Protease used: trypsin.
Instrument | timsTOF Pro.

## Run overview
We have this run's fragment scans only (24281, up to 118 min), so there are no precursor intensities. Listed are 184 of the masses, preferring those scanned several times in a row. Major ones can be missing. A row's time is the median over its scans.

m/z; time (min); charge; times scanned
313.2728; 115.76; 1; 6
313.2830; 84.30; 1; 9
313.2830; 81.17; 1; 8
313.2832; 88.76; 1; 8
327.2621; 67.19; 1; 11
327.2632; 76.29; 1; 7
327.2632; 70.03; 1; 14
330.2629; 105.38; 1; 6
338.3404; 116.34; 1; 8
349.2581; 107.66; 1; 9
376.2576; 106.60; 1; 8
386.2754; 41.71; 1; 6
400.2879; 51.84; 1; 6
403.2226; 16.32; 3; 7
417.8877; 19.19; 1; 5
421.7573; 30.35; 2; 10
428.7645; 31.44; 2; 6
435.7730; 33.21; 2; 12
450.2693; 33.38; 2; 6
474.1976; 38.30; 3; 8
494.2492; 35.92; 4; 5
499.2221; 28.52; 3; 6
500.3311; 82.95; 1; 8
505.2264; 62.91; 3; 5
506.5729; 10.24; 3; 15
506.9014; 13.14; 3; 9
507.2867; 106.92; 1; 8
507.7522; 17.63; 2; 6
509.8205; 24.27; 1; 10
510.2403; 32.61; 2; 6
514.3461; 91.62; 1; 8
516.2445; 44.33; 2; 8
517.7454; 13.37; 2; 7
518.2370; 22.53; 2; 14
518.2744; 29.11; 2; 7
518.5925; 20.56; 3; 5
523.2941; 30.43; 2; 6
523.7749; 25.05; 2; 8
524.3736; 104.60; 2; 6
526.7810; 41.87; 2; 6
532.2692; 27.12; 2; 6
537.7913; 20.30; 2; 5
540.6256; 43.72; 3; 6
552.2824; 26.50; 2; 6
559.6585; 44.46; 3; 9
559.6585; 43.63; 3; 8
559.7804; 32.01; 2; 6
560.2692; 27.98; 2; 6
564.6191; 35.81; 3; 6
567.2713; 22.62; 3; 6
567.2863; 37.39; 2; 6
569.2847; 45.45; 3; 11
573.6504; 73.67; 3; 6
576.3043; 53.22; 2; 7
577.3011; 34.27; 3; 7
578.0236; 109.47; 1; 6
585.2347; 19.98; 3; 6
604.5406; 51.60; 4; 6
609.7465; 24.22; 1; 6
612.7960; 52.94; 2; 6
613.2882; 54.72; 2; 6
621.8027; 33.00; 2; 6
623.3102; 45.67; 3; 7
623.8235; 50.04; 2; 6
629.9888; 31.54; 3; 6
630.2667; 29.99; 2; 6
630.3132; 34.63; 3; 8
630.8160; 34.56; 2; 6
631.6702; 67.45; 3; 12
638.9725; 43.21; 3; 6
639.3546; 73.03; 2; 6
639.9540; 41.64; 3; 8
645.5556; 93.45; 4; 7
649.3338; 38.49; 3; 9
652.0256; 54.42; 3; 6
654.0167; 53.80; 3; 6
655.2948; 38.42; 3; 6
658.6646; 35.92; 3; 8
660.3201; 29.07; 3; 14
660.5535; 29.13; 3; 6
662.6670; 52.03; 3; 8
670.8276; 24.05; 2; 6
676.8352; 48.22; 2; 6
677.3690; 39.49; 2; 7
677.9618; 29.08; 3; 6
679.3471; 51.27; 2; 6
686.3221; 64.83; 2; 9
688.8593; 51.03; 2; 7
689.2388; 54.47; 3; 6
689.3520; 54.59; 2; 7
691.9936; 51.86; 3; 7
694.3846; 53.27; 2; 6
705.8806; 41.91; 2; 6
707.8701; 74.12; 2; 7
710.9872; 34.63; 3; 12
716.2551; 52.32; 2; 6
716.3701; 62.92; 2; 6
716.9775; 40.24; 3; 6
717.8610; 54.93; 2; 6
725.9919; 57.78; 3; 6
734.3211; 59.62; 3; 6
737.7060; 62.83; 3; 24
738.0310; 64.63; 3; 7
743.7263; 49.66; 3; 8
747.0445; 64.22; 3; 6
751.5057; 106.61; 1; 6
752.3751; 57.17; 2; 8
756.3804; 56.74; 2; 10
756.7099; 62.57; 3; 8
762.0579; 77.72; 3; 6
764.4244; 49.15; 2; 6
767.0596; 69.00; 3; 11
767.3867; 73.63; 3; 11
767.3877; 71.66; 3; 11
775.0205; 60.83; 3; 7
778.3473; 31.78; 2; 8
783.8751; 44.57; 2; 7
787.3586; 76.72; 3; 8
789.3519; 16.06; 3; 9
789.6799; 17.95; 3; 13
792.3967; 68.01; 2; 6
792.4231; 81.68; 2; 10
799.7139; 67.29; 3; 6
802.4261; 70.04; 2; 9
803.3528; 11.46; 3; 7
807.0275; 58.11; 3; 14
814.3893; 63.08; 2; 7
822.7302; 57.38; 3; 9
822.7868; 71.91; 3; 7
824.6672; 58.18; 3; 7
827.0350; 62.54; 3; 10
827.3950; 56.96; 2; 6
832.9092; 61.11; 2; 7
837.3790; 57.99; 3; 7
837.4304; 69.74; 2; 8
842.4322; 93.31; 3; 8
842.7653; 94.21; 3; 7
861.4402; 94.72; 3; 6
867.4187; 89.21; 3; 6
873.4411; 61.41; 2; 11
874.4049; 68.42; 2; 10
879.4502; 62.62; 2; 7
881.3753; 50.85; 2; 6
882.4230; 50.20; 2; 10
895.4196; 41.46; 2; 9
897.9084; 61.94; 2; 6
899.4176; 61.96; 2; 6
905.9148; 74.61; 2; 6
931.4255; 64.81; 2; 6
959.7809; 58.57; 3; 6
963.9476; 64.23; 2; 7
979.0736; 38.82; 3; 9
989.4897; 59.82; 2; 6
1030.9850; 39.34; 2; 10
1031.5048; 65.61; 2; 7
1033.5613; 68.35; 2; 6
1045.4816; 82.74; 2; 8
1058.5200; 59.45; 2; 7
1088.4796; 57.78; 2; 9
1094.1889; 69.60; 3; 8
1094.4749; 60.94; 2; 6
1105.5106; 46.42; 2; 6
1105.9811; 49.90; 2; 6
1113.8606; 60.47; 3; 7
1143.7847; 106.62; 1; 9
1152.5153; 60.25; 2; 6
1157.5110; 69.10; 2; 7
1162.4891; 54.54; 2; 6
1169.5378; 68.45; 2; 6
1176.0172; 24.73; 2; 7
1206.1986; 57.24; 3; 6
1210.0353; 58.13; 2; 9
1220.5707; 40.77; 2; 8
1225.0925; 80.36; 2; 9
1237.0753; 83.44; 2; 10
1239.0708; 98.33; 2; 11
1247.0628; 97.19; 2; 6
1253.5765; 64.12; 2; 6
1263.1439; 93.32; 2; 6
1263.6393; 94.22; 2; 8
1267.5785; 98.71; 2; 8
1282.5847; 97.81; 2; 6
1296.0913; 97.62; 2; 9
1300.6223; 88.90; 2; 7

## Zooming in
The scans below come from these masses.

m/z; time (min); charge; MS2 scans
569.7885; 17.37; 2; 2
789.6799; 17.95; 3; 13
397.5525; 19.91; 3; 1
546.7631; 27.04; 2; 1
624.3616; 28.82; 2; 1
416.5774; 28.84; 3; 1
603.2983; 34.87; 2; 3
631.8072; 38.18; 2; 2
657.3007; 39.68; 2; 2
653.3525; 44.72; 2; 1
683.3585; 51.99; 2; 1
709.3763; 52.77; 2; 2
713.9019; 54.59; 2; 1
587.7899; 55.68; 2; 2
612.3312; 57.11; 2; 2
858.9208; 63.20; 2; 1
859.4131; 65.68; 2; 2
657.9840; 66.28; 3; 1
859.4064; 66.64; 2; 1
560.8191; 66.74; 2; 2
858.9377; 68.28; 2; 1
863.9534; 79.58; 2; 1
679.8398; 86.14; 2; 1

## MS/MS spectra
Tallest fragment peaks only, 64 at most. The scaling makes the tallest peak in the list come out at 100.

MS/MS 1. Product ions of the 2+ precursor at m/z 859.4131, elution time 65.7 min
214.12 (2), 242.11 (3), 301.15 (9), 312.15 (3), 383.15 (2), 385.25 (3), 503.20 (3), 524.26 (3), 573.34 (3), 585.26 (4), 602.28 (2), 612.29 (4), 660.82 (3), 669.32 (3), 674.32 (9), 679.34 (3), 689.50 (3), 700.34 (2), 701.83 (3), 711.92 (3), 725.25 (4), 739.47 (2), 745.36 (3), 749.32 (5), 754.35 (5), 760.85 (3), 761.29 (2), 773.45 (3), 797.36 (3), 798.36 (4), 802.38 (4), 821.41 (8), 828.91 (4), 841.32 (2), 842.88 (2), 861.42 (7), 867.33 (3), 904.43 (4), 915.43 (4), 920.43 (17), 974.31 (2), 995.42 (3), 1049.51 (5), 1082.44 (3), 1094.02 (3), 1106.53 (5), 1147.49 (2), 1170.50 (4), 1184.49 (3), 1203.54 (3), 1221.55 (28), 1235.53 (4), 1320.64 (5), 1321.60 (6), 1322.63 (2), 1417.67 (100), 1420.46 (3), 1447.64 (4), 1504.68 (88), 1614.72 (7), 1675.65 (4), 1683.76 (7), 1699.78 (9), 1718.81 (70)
Top candidate: NVSPVN(deam)GEVFC(cam)EIPR
Conf.: very high, 99%
Peak annotations: b2 = 214.12, b3 = 301.15, PVN(deam) internal = 312.15, y3 = 385.25, y10-H2O^2 = 602.28, b6 = 612.29, y11^2 = 660.82, b7 = 669.32, y5 = 674.32, y12-H2O^2 = 700.34, b8 = 798.36, y14^2 = 802.38, y8 = 1049.51, y9 = 1106.53, y10-H2O = 1203.54, y10 = 1221.55, y11 = 1320.64, y12 = 1417.67, y13 = 1504.68

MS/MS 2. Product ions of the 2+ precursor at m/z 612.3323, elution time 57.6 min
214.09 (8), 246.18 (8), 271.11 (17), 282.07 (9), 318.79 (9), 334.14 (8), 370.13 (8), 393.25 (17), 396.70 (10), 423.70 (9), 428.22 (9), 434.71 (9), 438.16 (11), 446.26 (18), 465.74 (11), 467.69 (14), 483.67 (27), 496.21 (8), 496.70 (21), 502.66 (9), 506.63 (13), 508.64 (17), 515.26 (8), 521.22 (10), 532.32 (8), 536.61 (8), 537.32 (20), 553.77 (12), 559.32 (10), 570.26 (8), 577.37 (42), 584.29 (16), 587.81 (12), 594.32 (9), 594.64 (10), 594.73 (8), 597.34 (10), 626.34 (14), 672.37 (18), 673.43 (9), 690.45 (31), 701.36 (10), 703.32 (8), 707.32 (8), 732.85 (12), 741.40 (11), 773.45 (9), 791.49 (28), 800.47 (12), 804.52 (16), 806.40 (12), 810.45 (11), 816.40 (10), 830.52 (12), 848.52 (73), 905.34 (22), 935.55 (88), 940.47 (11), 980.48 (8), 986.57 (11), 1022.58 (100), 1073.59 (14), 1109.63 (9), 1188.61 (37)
Top candidate: NSSSGTILAFVK
Conf.: very high, 99%
Peak annotations: y2 = 246.18, b3-H2O = 271.11, y3 = 393.25, y5 = 577.37, y6-NH3 = 673.43, y6 = 690.45, y7 = 791.49, y8-H2O = 830.52, y8 = 848.52, y9 = 935.55, y10 = 1022.58, y11 = 1109.63

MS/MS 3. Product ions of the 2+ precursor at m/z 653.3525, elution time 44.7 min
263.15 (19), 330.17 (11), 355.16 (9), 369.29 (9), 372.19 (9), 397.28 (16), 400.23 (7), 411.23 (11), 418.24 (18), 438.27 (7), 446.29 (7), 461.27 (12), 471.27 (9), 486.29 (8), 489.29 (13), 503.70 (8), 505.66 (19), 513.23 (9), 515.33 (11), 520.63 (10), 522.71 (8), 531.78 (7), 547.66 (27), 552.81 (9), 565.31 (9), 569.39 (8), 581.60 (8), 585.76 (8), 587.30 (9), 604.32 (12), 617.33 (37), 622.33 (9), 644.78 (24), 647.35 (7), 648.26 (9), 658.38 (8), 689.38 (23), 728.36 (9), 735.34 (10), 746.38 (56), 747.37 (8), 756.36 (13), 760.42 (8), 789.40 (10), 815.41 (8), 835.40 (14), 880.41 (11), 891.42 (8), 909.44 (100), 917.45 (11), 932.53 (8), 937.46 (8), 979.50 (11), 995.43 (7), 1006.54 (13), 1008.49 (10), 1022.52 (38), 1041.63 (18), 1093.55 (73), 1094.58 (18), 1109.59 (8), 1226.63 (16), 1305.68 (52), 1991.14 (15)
Top candidate: LVALYEQAGVSR
Conf.: very high, 99%
Peak annotations: b4 = 397.28, y4-H2O = 400.23, y4 = 418.24, y5-H2O = 471.27, y6 = 617.33, b6 = 689.38, y7-H2O = 728.36, y7 = 746.38, y8-H2O = 891.42, y8 = 909.44, y9 = 1022.52, y10 = 1093.55

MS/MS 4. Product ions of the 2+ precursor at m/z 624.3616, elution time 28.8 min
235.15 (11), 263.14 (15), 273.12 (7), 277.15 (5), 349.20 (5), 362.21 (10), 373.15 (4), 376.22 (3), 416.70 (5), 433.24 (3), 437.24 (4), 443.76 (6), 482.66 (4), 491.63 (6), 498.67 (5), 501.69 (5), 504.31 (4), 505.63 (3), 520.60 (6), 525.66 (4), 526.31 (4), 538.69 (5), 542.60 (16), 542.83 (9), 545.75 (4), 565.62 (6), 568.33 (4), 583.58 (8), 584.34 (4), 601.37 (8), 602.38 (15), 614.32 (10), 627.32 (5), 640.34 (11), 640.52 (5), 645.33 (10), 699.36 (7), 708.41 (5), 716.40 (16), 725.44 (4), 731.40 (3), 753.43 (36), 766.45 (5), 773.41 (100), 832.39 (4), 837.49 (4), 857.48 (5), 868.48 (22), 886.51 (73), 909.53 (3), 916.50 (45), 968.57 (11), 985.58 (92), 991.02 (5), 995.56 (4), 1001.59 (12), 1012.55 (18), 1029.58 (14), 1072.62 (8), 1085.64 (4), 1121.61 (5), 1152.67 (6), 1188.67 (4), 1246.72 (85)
Top candidate: YVVLGDGQIRK
Conf.: very high, 99%
Peak annotations: a2 = 235.15, b2 = 263.14, b3 = 362.21, y8^2 = 443.76, y10^2 = 542.83, y5-NH3 = 584.34, y5 = 601.37, y6 = 716.40, y7 = 773.41, y8-H2O = 868.48, y8 = 886.51, y9 = 985.58

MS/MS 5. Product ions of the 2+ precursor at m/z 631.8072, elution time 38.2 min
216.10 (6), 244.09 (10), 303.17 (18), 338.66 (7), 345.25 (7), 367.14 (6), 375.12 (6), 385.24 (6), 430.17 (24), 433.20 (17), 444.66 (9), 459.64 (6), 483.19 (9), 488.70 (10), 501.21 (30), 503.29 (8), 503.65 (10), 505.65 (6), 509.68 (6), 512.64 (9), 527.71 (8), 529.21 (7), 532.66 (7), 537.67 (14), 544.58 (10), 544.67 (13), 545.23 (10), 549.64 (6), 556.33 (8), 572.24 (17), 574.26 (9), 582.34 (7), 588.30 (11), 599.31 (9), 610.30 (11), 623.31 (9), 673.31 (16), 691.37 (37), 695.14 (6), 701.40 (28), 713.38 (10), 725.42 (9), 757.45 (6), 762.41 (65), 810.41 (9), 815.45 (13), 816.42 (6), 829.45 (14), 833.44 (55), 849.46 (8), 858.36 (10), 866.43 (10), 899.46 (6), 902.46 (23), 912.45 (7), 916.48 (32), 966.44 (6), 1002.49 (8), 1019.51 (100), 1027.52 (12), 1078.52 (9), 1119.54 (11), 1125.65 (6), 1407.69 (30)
Top candidate: (cam)-DAWAATSVTQR
Conf.: moderate, 70%
Peak annotations: a2 = 216.10, b2 = 244.09, y2 = 303.17, b3 = 430.17, b4-H2O = 483.19, b4 = 501.21, y4 = 503.29, b5 = 572.24, y6 = 691.37, y7 = 762.41, y8-H2O = 815.45, y8-NH3 = 816.42, y8 = 833.44, y9-NH3 = 1002.49, y9 = 1019.51

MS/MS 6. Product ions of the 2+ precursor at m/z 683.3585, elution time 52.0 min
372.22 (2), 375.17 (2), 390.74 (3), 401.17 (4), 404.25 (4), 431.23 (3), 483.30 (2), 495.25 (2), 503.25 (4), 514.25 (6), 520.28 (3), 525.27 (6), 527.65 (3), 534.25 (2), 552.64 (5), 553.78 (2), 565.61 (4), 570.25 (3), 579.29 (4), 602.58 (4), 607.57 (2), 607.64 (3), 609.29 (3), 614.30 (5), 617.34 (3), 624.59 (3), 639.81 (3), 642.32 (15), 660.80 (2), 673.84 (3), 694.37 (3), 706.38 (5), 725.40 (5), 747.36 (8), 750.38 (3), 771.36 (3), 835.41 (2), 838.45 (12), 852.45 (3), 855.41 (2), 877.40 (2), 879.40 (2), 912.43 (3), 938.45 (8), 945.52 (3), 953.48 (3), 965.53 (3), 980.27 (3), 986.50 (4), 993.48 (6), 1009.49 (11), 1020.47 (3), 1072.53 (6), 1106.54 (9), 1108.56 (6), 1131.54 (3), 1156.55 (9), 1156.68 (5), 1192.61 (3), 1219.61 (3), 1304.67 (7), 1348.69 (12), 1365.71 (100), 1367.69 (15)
Top candidate: REDLQPVFSFK
Conf.: high, 90%
Peak annotations: b3 = 401.17, b4 = 514.25, b5 = 642.32, y6-H2O = 706.38, y7-NH3 = 835.41, b7 = 838.45, y7 = 852.45, y8 = 965.53, b9 = 1072.53, b10 = 1219.61, prec = 1365.71

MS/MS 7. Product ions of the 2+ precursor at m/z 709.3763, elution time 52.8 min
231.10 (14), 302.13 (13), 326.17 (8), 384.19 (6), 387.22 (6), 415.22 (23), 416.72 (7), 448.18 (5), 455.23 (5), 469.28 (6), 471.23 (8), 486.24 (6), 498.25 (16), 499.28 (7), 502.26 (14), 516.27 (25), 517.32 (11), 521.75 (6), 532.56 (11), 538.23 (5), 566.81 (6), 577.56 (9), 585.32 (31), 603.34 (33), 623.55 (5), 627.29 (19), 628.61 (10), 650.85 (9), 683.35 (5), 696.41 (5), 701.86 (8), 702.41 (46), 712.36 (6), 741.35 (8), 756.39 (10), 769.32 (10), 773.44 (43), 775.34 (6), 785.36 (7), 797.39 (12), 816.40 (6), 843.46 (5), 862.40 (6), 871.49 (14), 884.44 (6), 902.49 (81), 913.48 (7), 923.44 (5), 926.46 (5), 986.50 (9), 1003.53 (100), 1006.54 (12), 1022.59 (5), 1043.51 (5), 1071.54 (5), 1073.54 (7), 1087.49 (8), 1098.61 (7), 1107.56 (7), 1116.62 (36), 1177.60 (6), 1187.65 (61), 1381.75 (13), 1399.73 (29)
Top candidate: TEALTEAVSGLAQK
Conf.: very high, 99%
Peak annotations: b2 = 231.10, b3 = 302.13, y8^2 = 387.22, b4 = 415.22, b5-H2O = 498.25, y5-NH3 = 499.28, b5 = 516.27, y12-H2O^2 = 585.32, y6 = 603.34, b6-H2O = 627.29, y7 = 702.41, y8 = 773.44, b8-H2O = 797.39, b9-H2O = 884.44, y9 = 902.49, y10-NH3 = 986.50, y10 = 1003.53, y11-H2O = 1098.61, y11 = 1116.62, y12 = 1187.65

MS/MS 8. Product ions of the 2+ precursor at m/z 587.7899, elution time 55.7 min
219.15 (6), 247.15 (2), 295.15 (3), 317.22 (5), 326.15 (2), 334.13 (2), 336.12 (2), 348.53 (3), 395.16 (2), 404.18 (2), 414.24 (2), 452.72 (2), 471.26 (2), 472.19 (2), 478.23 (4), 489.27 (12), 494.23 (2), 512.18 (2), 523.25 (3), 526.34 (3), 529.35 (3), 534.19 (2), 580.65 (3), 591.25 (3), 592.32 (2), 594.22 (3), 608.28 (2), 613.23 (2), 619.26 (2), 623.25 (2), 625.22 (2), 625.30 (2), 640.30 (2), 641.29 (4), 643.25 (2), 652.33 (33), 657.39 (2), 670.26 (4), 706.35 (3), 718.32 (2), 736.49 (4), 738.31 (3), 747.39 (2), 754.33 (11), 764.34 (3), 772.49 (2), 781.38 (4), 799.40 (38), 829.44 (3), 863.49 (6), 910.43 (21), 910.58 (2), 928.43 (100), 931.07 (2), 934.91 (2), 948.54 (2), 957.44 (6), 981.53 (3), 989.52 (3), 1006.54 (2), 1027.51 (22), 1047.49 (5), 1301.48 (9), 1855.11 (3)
Top candidate: FVEFYGDGLK
Conf.: very high, 99%
Peak annotations: a2 = 219.15, y3 = 317.22, YGD internal = 336.12, y4-H2O = 414.24, y5-H2O = 471.26, y5 = 489.27, b4 = 523.25, y6 = 652.33, y7-H2O = 781.38, y7 = 799.40, y8-H2O = 910.43, y8 = 928.43, y9 = 1027.51

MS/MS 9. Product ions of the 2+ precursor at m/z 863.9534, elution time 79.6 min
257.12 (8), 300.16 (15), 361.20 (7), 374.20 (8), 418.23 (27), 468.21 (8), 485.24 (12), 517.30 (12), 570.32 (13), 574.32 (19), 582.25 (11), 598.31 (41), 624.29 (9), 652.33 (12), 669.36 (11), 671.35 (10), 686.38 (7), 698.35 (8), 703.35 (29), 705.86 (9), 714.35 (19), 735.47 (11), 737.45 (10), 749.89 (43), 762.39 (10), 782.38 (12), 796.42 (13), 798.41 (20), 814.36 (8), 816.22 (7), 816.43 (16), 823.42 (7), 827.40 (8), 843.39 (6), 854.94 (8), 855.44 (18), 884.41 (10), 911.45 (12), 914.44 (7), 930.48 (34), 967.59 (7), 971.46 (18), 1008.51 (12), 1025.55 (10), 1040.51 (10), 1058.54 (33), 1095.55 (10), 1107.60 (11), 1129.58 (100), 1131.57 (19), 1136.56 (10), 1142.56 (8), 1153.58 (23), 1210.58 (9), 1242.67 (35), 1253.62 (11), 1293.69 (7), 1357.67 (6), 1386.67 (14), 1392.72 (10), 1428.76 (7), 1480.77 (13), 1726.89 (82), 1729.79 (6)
Top candidate: DLAGQIAQNIEGVGDVK
Conf.: very high, 99%
Peak annotations: AGQ internal = 257.12, b3 = 300.16, y3 = 361.20, y4 = 418.23, b5-NH3 = 468.21, b5 = 485.24, y5 = 517.30, a6 = 570.32, y6 = 574.32, b6 = 598.31, b7-NH3 = 652.33, b7 = 669.36, y7 = 703.35, y14-NH3^2 = 705.86, y15^2 = 749.89, y8 = 816.43, prec-H2O^2 = 854.94, prec-NH3^2 = 855.44, b9 = 911.45, y9 = 930.48, y10-H2O = 1040.51, y10 = 1058.54, y11 = 1129.58, b11-NH3 = 1136.56, b11 = 1153.58, b12 = 1210.58, y12 = 1242.67, y15-H2O = 1480.77, prec = 1726.89

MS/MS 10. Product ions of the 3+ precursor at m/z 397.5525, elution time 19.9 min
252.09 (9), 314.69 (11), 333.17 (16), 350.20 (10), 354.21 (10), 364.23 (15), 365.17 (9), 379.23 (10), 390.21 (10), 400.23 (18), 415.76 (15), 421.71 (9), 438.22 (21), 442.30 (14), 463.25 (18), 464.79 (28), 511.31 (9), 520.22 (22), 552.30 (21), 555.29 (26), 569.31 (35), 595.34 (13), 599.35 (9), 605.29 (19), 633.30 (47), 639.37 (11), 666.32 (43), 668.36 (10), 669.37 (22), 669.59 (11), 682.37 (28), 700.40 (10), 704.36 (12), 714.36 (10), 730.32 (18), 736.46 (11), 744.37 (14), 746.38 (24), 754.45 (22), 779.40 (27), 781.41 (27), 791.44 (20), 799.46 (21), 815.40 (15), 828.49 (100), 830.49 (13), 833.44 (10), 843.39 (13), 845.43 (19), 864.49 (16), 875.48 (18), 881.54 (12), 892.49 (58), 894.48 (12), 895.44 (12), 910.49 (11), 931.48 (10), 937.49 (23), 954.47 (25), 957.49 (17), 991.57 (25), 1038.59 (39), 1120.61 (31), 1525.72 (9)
Top candidate: AQVTM(ox)RDLLK
Conf.: high, 90%
Peak annotations: y6 = 791.44, y7-NH3 = 875.48, y7 = 892.49, b8 = 931.48, y8 = 991.57

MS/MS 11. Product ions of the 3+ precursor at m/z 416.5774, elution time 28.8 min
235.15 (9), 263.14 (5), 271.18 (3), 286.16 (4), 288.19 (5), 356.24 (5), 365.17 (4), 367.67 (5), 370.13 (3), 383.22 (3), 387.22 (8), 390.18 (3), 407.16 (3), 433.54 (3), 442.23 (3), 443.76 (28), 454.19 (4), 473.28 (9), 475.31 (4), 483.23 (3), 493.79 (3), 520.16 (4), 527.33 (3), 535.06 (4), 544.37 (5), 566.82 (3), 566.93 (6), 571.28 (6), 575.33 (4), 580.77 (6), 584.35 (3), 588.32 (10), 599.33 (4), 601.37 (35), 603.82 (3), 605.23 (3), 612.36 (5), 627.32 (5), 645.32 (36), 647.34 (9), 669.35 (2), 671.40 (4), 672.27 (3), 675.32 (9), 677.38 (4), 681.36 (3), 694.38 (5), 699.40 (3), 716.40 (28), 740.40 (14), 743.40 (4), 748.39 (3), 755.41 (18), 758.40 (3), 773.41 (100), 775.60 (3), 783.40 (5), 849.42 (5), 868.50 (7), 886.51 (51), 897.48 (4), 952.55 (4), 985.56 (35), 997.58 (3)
The same neutral mass as scan 4, at another charge and at about the same time. Shared peaks include that scan's b2, y5, y6, y7, y8, y8^2 and y9.
Top candidate: YVVLGDGQIRK
Conf.: very high, 99%
Peak annotations: a2 = 235.15, b2 = 263.14, y7^2 = 387.22, y8^2 = 443.76, y4-NH3 = 527.33, y5-NH3 = 584.35, y5 = 601.37, b6 = 647.34, y6 = 716.40, y7-H2O = 755.41, y7 = 773.41, y8-H2O = 868.50, y8 = 886.51, y9 = 985.56

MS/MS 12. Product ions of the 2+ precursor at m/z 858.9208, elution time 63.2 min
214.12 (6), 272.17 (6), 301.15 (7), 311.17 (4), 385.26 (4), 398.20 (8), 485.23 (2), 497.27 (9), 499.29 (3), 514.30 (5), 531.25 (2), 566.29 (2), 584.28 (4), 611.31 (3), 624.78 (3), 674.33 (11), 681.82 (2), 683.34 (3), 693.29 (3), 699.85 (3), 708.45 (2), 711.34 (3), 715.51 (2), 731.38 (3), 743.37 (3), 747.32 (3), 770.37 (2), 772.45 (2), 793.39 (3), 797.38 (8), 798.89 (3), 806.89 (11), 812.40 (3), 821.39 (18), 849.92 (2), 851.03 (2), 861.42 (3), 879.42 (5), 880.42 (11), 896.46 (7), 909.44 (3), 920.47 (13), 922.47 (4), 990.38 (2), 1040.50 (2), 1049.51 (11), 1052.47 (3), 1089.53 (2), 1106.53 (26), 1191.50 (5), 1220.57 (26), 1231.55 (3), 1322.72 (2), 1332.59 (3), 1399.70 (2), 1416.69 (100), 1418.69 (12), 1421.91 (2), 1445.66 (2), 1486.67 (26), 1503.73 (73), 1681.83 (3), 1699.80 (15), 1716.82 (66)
Against scan 1, the neutral mass is about 0.98 Da lighter. Recurring here: that scan's b2, b3, y3, y5, y8 and y9. Moved by the same mass: scan 1's b6 to 611.31, b8 to 797.38, y10 to 1220.57, y12 to 1416.69.
Top candidate: NVSPVNGEVFC(cam)EIPR
Conf.: very high, 99%
Peak annotations: b2 = 214.12, y2 = 272.17, b3 = 301.15, PVN internal = 311.17, y3 = 385.26, b4 = 398.20, b5 = 497.27, y4 = 514.30, b6 = 611.31, y5 = 674.33, y12-H2O^2 = 699.85, y13-H2O^2 = 743.37, y14-NH3^2 = 793.39, b8 = 797.38, y6 = 821.39, prec-H2O^2 = 849.92, b9-NH3 = 879.42, b9 = 896.46, y7 = 920.47, y8 = 1049.51, y9 = 1106.53, y10 = 1220.57, b12 = 1332.59, y12 = 1416.69, b13 = 1445.66, y13-NH3 = 1486.67, y13 = 1503.73

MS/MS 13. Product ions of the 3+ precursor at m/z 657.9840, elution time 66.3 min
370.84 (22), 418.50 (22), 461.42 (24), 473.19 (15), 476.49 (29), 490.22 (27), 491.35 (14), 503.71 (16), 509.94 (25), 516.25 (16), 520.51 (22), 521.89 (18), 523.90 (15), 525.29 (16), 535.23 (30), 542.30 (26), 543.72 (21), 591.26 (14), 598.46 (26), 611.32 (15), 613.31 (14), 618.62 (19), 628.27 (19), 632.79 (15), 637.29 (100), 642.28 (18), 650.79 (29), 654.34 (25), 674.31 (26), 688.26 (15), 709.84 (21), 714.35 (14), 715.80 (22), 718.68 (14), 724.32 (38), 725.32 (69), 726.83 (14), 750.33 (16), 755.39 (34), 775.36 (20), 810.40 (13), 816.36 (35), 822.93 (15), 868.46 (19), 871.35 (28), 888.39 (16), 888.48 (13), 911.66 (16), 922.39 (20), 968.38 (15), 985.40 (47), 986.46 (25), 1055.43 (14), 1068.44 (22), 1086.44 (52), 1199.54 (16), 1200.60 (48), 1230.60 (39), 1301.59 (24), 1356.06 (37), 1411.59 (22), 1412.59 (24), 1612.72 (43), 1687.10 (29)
Top candidate: AASILSETITNM(ox)SFEDAR
Conf.: high, 90%
Peak annotations: y4-NH3 = 473.19, y4 = 490.22, b6-H2O = 525.29, y9^2 = 543.72, y10-H2O^2 = 591.26, y5 = 637.29, y11-NH3^2 = 642.28, y11^2 = 650.79, b7-H2O = 654.34, y6 = 724.32, b8-H2O = 755.39, b9-H2O = 868.46, y7 = 871.35, y8 = 985.40, prec^2 = 986.46, y9 = 1086.44, b12-H2O = 1230.60, y12-H2O = 1411.59, y12-NH3 = 1412.59

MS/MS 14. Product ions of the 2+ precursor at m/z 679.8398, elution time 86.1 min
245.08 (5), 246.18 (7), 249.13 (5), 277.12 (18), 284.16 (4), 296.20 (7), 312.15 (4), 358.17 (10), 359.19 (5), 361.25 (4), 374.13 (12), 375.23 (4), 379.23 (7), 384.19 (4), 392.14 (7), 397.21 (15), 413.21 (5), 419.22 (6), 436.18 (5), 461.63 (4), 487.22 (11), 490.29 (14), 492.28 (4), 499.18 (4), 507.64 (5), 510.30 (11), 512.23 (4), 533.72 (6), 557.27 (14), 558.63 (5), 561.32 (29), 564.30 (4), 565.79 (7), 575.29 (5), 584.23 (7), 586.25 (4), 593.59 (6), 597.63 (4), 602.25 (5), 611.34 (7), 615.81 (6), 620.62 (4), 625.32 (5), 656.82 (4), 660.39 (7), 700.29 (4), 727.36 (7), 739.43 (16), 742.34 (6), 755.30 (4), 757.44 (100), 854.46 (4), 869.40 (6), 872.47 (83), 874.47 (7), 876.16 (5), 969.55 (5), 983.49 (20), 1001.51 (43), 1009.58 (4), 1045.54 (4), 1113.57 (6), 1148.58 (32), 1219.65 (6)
Top candidate: (pyro)-QVFEDPVAELTK
Conf.: very high, 99%
Peak annotations: FE internal = 277.12, b3 = 358.17, y3 = 361.25, y7^2 = 379.23, FED internal = 392.14, PVAE internal = 397.21, b4 = 487.22, y4 = 490.29, y5 = 561.32, y10-H2O^2 = 565.79, b5-H2O = 584.23, b5 = 602.25, y11-NH3^2 = 615.81, y6 = 660.39, y7-H2O = 739.43, y7 = 757.44, y8-H2O = 854.46, b8 = 869.40, y8 = 872.47, y9-H2O = 983.49, y9 = 1001.51, y10 = 1148.58

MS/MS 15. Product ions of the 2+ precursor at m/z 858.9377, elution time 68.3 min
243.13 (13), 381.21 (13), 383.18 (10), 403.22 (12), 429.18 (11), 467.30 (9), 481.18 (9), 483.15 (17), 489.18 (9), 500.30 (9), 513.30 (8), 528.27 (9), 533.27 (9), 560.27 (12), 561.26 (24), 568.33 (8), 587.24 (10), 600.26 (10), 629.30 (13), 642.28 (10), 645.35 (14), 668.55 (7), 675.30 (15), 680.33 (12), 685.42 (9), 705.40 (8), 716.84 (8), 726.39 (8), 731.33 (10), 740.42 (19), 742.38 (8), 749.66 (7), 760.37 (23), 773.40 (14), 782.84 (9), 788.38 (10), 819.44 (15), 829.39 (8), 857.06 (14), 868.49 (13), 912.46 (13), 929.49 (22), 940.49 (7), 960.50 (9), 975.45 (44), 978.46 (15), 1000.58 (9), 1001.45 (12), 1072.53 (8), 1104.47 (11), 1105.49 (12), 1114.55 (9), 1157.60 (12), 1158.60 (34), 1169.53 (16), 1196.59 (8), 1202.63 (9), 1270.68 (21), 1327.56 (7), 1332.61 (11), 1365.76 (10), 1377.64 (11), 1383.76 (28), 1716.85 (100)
Top candidate: M(ox)GEIIDLGVQNGLVDK
Conf.: high, 90%
Peak annotations: b4-CH4SO = 383.18, b4-H2O = 429.18, y5-H2O = 513.30, b5 = 560.27, y6 = 645.35, b6 = 675.30, y7 = 773.40, b7 = 788.38, y9-NH3 = 912.46, y9 = 929.49, b10 = 1072.53, y11 = 1157.60, b11-NH3 = 1169.53, y12 = 1270.68, y13-H2O = 1365.76, y13 = 1383.76, prec = 1716.85

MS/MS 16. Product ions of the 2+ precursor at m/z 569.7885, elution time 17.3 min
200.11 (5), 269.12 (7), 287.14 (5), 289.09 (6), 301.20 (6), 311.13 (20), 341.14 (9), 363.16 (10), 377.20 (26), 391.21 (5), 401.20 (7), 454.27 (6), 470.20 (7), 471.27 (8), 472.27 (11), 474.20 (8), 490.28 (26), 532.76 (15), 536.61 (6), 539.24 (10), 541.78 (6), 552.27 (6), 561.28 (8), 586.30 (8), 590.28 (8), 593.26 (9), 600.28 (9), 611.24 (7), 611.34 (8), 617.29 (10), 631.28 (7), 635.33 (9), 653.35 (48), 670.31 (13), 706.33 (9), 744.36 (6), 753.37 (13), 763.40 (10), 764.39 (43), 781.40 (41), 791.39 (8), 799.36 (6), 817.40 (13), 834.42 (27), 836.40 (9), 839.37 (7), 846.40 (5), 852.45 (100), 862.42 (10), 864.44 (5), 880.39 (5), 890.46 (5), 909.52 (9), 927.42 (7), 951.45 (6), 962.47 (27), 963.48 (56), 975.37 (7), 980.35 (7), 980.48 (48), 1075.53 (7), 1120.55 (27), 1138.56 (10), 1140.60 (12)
Top candidate: GTQAQYLTEK
Conf.: very high, 99%
Peak annotations: b3-H2O = 269.12, b4-NH3 = 341.14, y3 = 377.20, y6^2 = 391.21, y4-H2O = 472.27, y4 = 490.28, y9-NH3^2 = 532.76, prec-NH3^2 = 561.28, b6-H2O = 631.28, y5-H2O = 635.33, y5 = 653.35, b7-H2O = 744.36, y6-H2O = 763.40, y6-NH3 = 764.39, y6 = 781.40, b8-NH3 = 846.40, y7 = 852.45, y8-H2O = 962.47, y8-NH3 = 963.48, prec = 1138.56

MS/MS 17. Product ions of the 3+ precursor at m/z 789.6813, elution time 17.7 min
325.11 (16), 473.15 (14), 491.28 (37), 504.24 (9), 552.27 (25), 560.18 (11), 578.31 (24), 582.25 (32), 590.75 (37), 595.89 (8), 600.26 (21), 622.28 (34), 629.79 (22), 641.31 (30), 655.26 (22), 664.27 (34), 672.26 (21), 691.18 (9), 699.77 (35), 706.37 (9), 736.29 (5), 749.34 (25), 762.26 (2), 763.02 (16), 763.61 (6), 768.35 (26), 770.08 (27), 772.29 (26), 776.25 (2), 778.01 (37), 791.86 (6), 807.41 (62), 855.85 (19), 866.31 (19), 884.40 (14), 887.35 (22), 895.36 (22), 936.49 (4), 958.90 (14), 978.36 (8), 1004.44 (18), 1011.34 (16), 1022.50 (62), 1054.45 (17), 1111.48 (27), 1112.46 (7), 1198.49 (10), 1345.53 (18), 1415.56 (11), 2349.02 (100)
Top candidate: APNTPASGAN(deam)GDGSM(ox)SQTQSGSTVK
Conf.: very low, 35%
Other possibilities: APN(deam)TPASGANGDGSM(ox)SQTQSGSTVK (very low, 35%)
Too few site-determining ions to place the modification firmly.
Peak annotations, assuming the first: y5 = 491.28, b6 = 552.27, y6 = 578.31, b7-NH3 = 622.28, y7 = 706.37, prec-CH4SO^3 = 768.35, y8 = 807.41, y18-H2O^2 = 855.85, y10 = 1022.50, b12 = 1054.45, b13 = 1111.48, b14 = 1198.49, b15 = 1345.53, b16-NH3 = 1415.56

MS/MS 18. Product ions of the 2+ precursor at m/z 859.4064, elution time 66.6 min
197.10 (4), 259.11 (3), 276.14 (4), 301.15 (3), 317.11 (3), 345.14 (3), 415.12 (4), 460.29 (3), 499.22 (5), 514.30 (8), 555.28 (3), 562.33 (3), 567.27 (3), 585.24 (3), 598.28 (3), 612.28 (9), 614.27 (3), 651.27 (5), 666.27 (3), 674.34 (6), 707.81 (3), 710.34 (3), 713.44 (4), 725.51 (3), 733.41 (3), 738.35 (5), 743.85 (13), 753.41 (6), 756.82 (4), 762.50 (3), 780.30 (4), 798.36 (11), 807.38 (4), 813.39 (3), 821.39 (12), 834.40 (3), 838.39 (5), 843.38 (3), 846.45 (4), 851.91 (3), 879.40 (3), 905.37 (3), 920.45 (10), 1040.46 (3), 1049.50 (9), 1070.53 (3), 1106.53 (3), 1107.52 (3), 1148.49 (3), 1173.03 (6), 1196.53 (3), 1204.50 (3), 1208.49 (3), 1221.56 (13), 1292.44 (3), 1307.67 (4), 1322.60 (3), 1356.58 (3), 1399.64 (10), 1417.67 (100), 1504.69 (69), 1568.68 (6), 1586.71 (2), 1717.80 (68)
The same precursor as scan 1. Shared peaks include scan 1's b6, b8, y5, y8, y9, y10, y12 and y13.
Top candidate: NVSPVN(deam)GEVFC(cam)EIPR
Conf.: very high, 98%
Peak annotations: b2-NH3 = 197.10, b3 = 301.15, y4 = 514.30, b6 = 612.28, y5 = 674.34, y13-H2O^2 = 743.85, b8 = 798.36, y6 = 821.39, b9-H2O = 879.40, y7 = 920.45, y8 = 1049.50, y9 = 1106.53, b11 = 1204.50, y10 = 1221.56, y12-H2O = 1399.64, y12 = 1417.67, y13 = 1504.69, y14-NH3 = 1586.71

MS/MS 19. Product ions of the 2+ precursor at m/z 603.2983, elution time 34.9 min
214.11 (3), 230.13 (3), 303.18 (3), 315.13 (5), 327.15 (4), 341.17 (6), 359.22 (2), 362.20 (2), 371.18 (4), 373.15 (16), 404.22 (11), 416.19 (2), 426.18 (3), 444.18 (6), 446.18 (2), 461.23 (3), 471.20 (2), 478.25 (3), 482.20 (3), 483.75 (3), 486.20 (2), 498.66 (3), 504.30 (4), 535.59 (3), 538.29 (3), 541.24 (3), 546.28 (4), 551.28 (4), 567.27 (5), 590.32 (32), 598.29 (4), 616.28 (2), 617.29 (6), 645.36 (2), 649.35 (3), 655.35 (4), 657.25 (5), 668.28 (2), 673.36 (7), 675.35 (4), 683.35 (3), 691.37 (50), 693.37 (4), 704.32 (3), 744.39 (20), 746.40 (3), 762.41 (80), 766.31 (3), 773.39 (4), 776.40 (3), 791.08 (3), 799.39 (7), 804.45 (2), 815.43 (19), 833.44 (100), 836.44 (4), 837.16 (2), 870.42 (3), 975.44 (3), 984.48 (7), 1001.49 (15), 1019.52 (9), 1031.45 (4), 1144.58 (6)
Top candidate: DAWAATSVTQR
Conf.: very high, 99%
Peak annotations: y2 = 303.18, b3 = 373.15, y3 = 404.22, a4 = 416.19, b4-H2O = 426.18, b4 = 444.18, y5 = 590.32, y6-H2O = 673.36, y6 = 691.37, y7-H2O = 744.39, y7 = 762.41, y8-H2O = 815.43, y8 = 833.44, y9 = 1019.52

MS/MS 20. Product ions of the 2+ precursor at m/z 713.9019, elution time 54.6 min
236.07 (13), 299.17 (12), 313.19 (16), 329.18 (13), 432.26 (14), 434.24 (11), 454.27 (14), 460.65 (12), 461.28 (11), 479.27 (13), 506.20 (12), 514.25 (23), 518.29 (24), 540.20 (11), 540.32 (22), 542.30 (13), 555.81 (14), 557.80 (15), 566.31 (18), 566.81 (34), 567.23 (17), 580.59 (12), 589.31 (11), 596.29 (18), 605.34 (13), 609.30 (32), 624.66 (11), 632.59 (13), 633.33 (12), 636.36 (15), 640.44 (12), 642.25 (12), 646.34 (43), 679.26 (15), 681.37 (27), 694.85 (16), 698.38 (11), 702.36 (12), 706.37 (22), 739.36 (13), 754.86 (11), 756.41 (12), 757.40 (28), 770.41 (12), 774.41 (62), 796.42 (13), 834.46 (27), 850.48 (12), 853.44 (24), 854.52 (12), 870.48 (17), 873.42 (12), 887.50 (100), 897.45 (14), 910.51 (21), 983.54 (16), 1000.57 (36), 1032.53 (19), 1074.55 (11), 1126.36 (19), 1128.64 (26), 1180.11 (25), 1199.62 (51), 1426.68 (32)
Top candidate: NLAQLIQQGTVNK
Conf.: very high, 99%
Peak annotations: b3 = 299.17, LAQ internal = 313.19, y4 = 461.28, y5 = 518.29, b5 = 540.32, y10-H2O^2 = 555.81, b6-NH3 = 636.36, y6 = 646.34, y7-H2O = 756.41, y7-NH3 = 757.40, y7 = 774.41, y8-NH3 = 870.48, y8 = 887.50, y9-NH3 = 983.54, y9 = 1000.57, y10 = 1128.64

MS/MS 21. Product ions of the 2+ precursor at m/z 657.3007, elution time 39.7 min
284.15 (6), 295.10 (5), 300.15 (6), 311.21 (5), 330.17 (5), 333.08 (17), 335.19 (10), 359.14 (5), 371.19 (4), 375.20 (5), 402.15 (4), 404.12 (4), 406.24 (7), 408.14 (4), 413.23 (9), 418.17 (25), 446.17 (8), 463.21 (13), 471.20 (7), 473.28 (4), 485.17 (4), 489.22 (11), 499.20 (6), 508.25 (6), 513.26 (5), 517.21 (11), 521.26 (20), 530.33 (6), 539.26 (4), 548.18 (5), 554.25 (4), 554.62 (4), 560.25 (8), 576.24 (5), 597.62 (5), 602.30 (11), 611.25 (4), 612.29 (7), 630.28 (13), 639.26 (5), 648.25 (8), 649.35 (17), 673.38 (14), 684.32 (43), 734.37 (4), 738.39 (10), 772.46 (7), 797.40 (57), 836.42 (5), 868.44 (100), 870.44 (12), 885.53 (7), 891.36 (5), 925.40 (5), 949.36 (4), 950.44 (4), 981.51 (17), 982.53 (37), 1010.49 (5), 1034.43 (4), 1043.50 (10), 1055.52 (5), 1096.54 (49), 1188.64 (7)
Top candidate: GC(cam)DLALYDASTK
Conf.: very high, 99%
Peak annotations: DLA internal = 300.15, b3 = 333.08, y3 = 335.19, a4 = 418.17, b4 = 446.17, ALYD internal = 463.21, b5-H2O = 499.20, b5 = 517.21, y5 = 521.26, b6-H2O = 612.29, b6 = 630.28, y6 = 684.32, y7 = 797.40, y8 = 868.44, y9 = 981.51, y10 = 1096.54

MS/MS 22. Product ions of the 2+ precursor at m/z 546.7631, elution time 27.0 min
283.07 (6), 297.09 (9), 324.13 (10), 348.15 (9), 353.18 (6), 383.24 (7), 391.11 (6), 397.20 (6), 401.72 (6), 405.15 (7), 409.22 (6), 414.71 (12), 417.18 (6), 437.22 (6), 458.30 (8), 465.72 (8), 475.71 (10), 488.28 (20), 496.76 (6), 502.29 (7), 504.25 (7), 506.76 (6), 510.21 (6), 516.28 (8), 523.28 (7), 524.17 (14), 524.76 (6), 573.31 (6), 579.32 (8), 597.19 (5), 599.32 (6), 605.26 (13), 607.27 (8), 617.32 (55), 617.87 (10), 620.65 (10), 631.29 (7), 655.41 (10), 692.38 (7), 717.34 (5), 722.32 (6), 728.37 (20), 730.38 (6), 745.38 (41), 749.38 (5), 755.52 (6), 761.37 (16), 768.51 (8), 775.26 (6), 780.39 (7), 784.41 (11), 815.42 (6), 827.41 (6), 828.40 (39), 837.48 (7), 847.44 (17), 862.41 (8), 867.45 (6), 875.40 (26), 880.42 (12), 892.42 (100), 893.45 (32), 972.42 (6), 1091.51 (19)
Top candidate: SLM(ox)QELAER
Conf.: high, 95%
Peak annotations: b3 = 348.15, y4 = 488.28, y5-H2O = 599.32, b5 = 605.26, y5 = 617.32, y6-NH3 = 728.37, y6 = 745.38, y7-NH3 = 875.40, y7 = 892.42

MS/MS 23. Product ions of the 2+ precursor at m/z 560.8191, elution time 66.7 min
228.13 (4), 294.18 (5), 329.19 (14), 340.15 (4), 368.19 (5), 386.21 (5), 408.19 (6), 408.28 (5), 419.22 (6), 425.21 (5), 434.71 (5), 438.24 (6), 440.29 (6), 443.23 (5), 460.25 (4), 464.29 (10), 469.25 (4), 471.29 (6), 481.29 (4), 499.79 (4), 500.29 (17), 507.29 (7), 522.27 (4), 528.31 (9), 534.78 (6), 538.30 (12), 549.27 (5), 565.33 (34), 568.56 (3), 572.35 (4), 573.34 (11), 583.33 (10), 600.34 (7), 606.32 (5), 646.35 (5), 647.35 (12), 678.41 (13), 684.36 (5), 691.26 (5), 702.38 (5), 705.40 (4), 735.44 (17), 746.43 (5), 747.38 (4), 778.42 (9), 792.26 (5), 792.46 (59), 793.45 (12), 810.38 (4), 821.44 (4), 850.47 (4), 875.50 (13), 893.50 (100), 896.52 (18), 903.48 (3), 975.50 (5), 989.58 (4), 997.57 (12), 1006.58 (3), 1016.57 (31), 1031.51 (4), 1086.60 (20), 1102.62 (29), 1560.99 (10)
Top candidate: NLTGGITGLFK
Conf.: very high, 99%
Peak annotations: b2 = 228.13, y2 = 294.18, b3 = 329.19, b4-H2O = 368.19, b5-H2O = 425.21, b5 = 443.23, y4 = 464.29, b6-H2O = 538.30, y5 = 565.33, y6 = 678.41, y7 = 735.44, y8 = 792.46, y9-H2O = 875.50, y9 = 893.50, y10-NH3 = 989.58, y10 = 1006.58

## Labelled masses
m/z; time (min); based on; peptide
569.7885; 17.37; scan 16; GTQAQYLTEK
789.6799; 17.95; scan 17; APNTPASGAN(deam)GDGSM(ox)SQTQSGSTVK (only a guess)
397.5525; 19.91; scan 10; AQVTM(ox)RDLLK
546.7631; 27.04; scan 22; SLM(ox)QELAER
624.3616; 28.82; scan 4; YVVLGDGQIRK
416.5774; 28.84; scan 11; YVVLGDGQIRK
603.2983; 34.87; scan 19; DAWAATSVTQR
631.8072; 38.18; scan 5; (cam)-DAWAATSVTQR (uncertain)
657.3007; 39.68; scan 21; GC(cam)DLALYDASTK
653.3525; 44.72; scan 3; LVALYEQAGVSR
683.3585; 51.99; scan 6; REDLQPVFSFK
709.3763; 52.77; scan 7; TEALTEAVSGLAQK
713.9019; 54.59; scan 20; NLAQLIQQGTVNK
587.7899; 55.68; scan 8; FVEFYGDGLK
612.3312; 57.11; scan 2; NSSSGTILAFVK
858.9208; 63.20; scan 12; NVSPVNGEVFC(cam)EIPR
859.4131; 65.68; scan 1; NVSPVN(deam)GEVFC(cam)EIPR
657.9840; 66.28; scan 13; AASILSETITNM(ox)SFEDAR
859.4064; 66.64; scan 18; NVSPVN(deam)GEVFC(cam)EIPR
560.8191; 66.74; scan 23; NLTGGITGLFK
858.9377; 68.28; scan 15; M(ox)GEIIDLGVQNGLVDK
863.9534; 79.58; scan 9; DLAGQIAQNIEGVGDVK
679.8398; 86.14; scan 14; (pyro)-QVFEDPVAELTK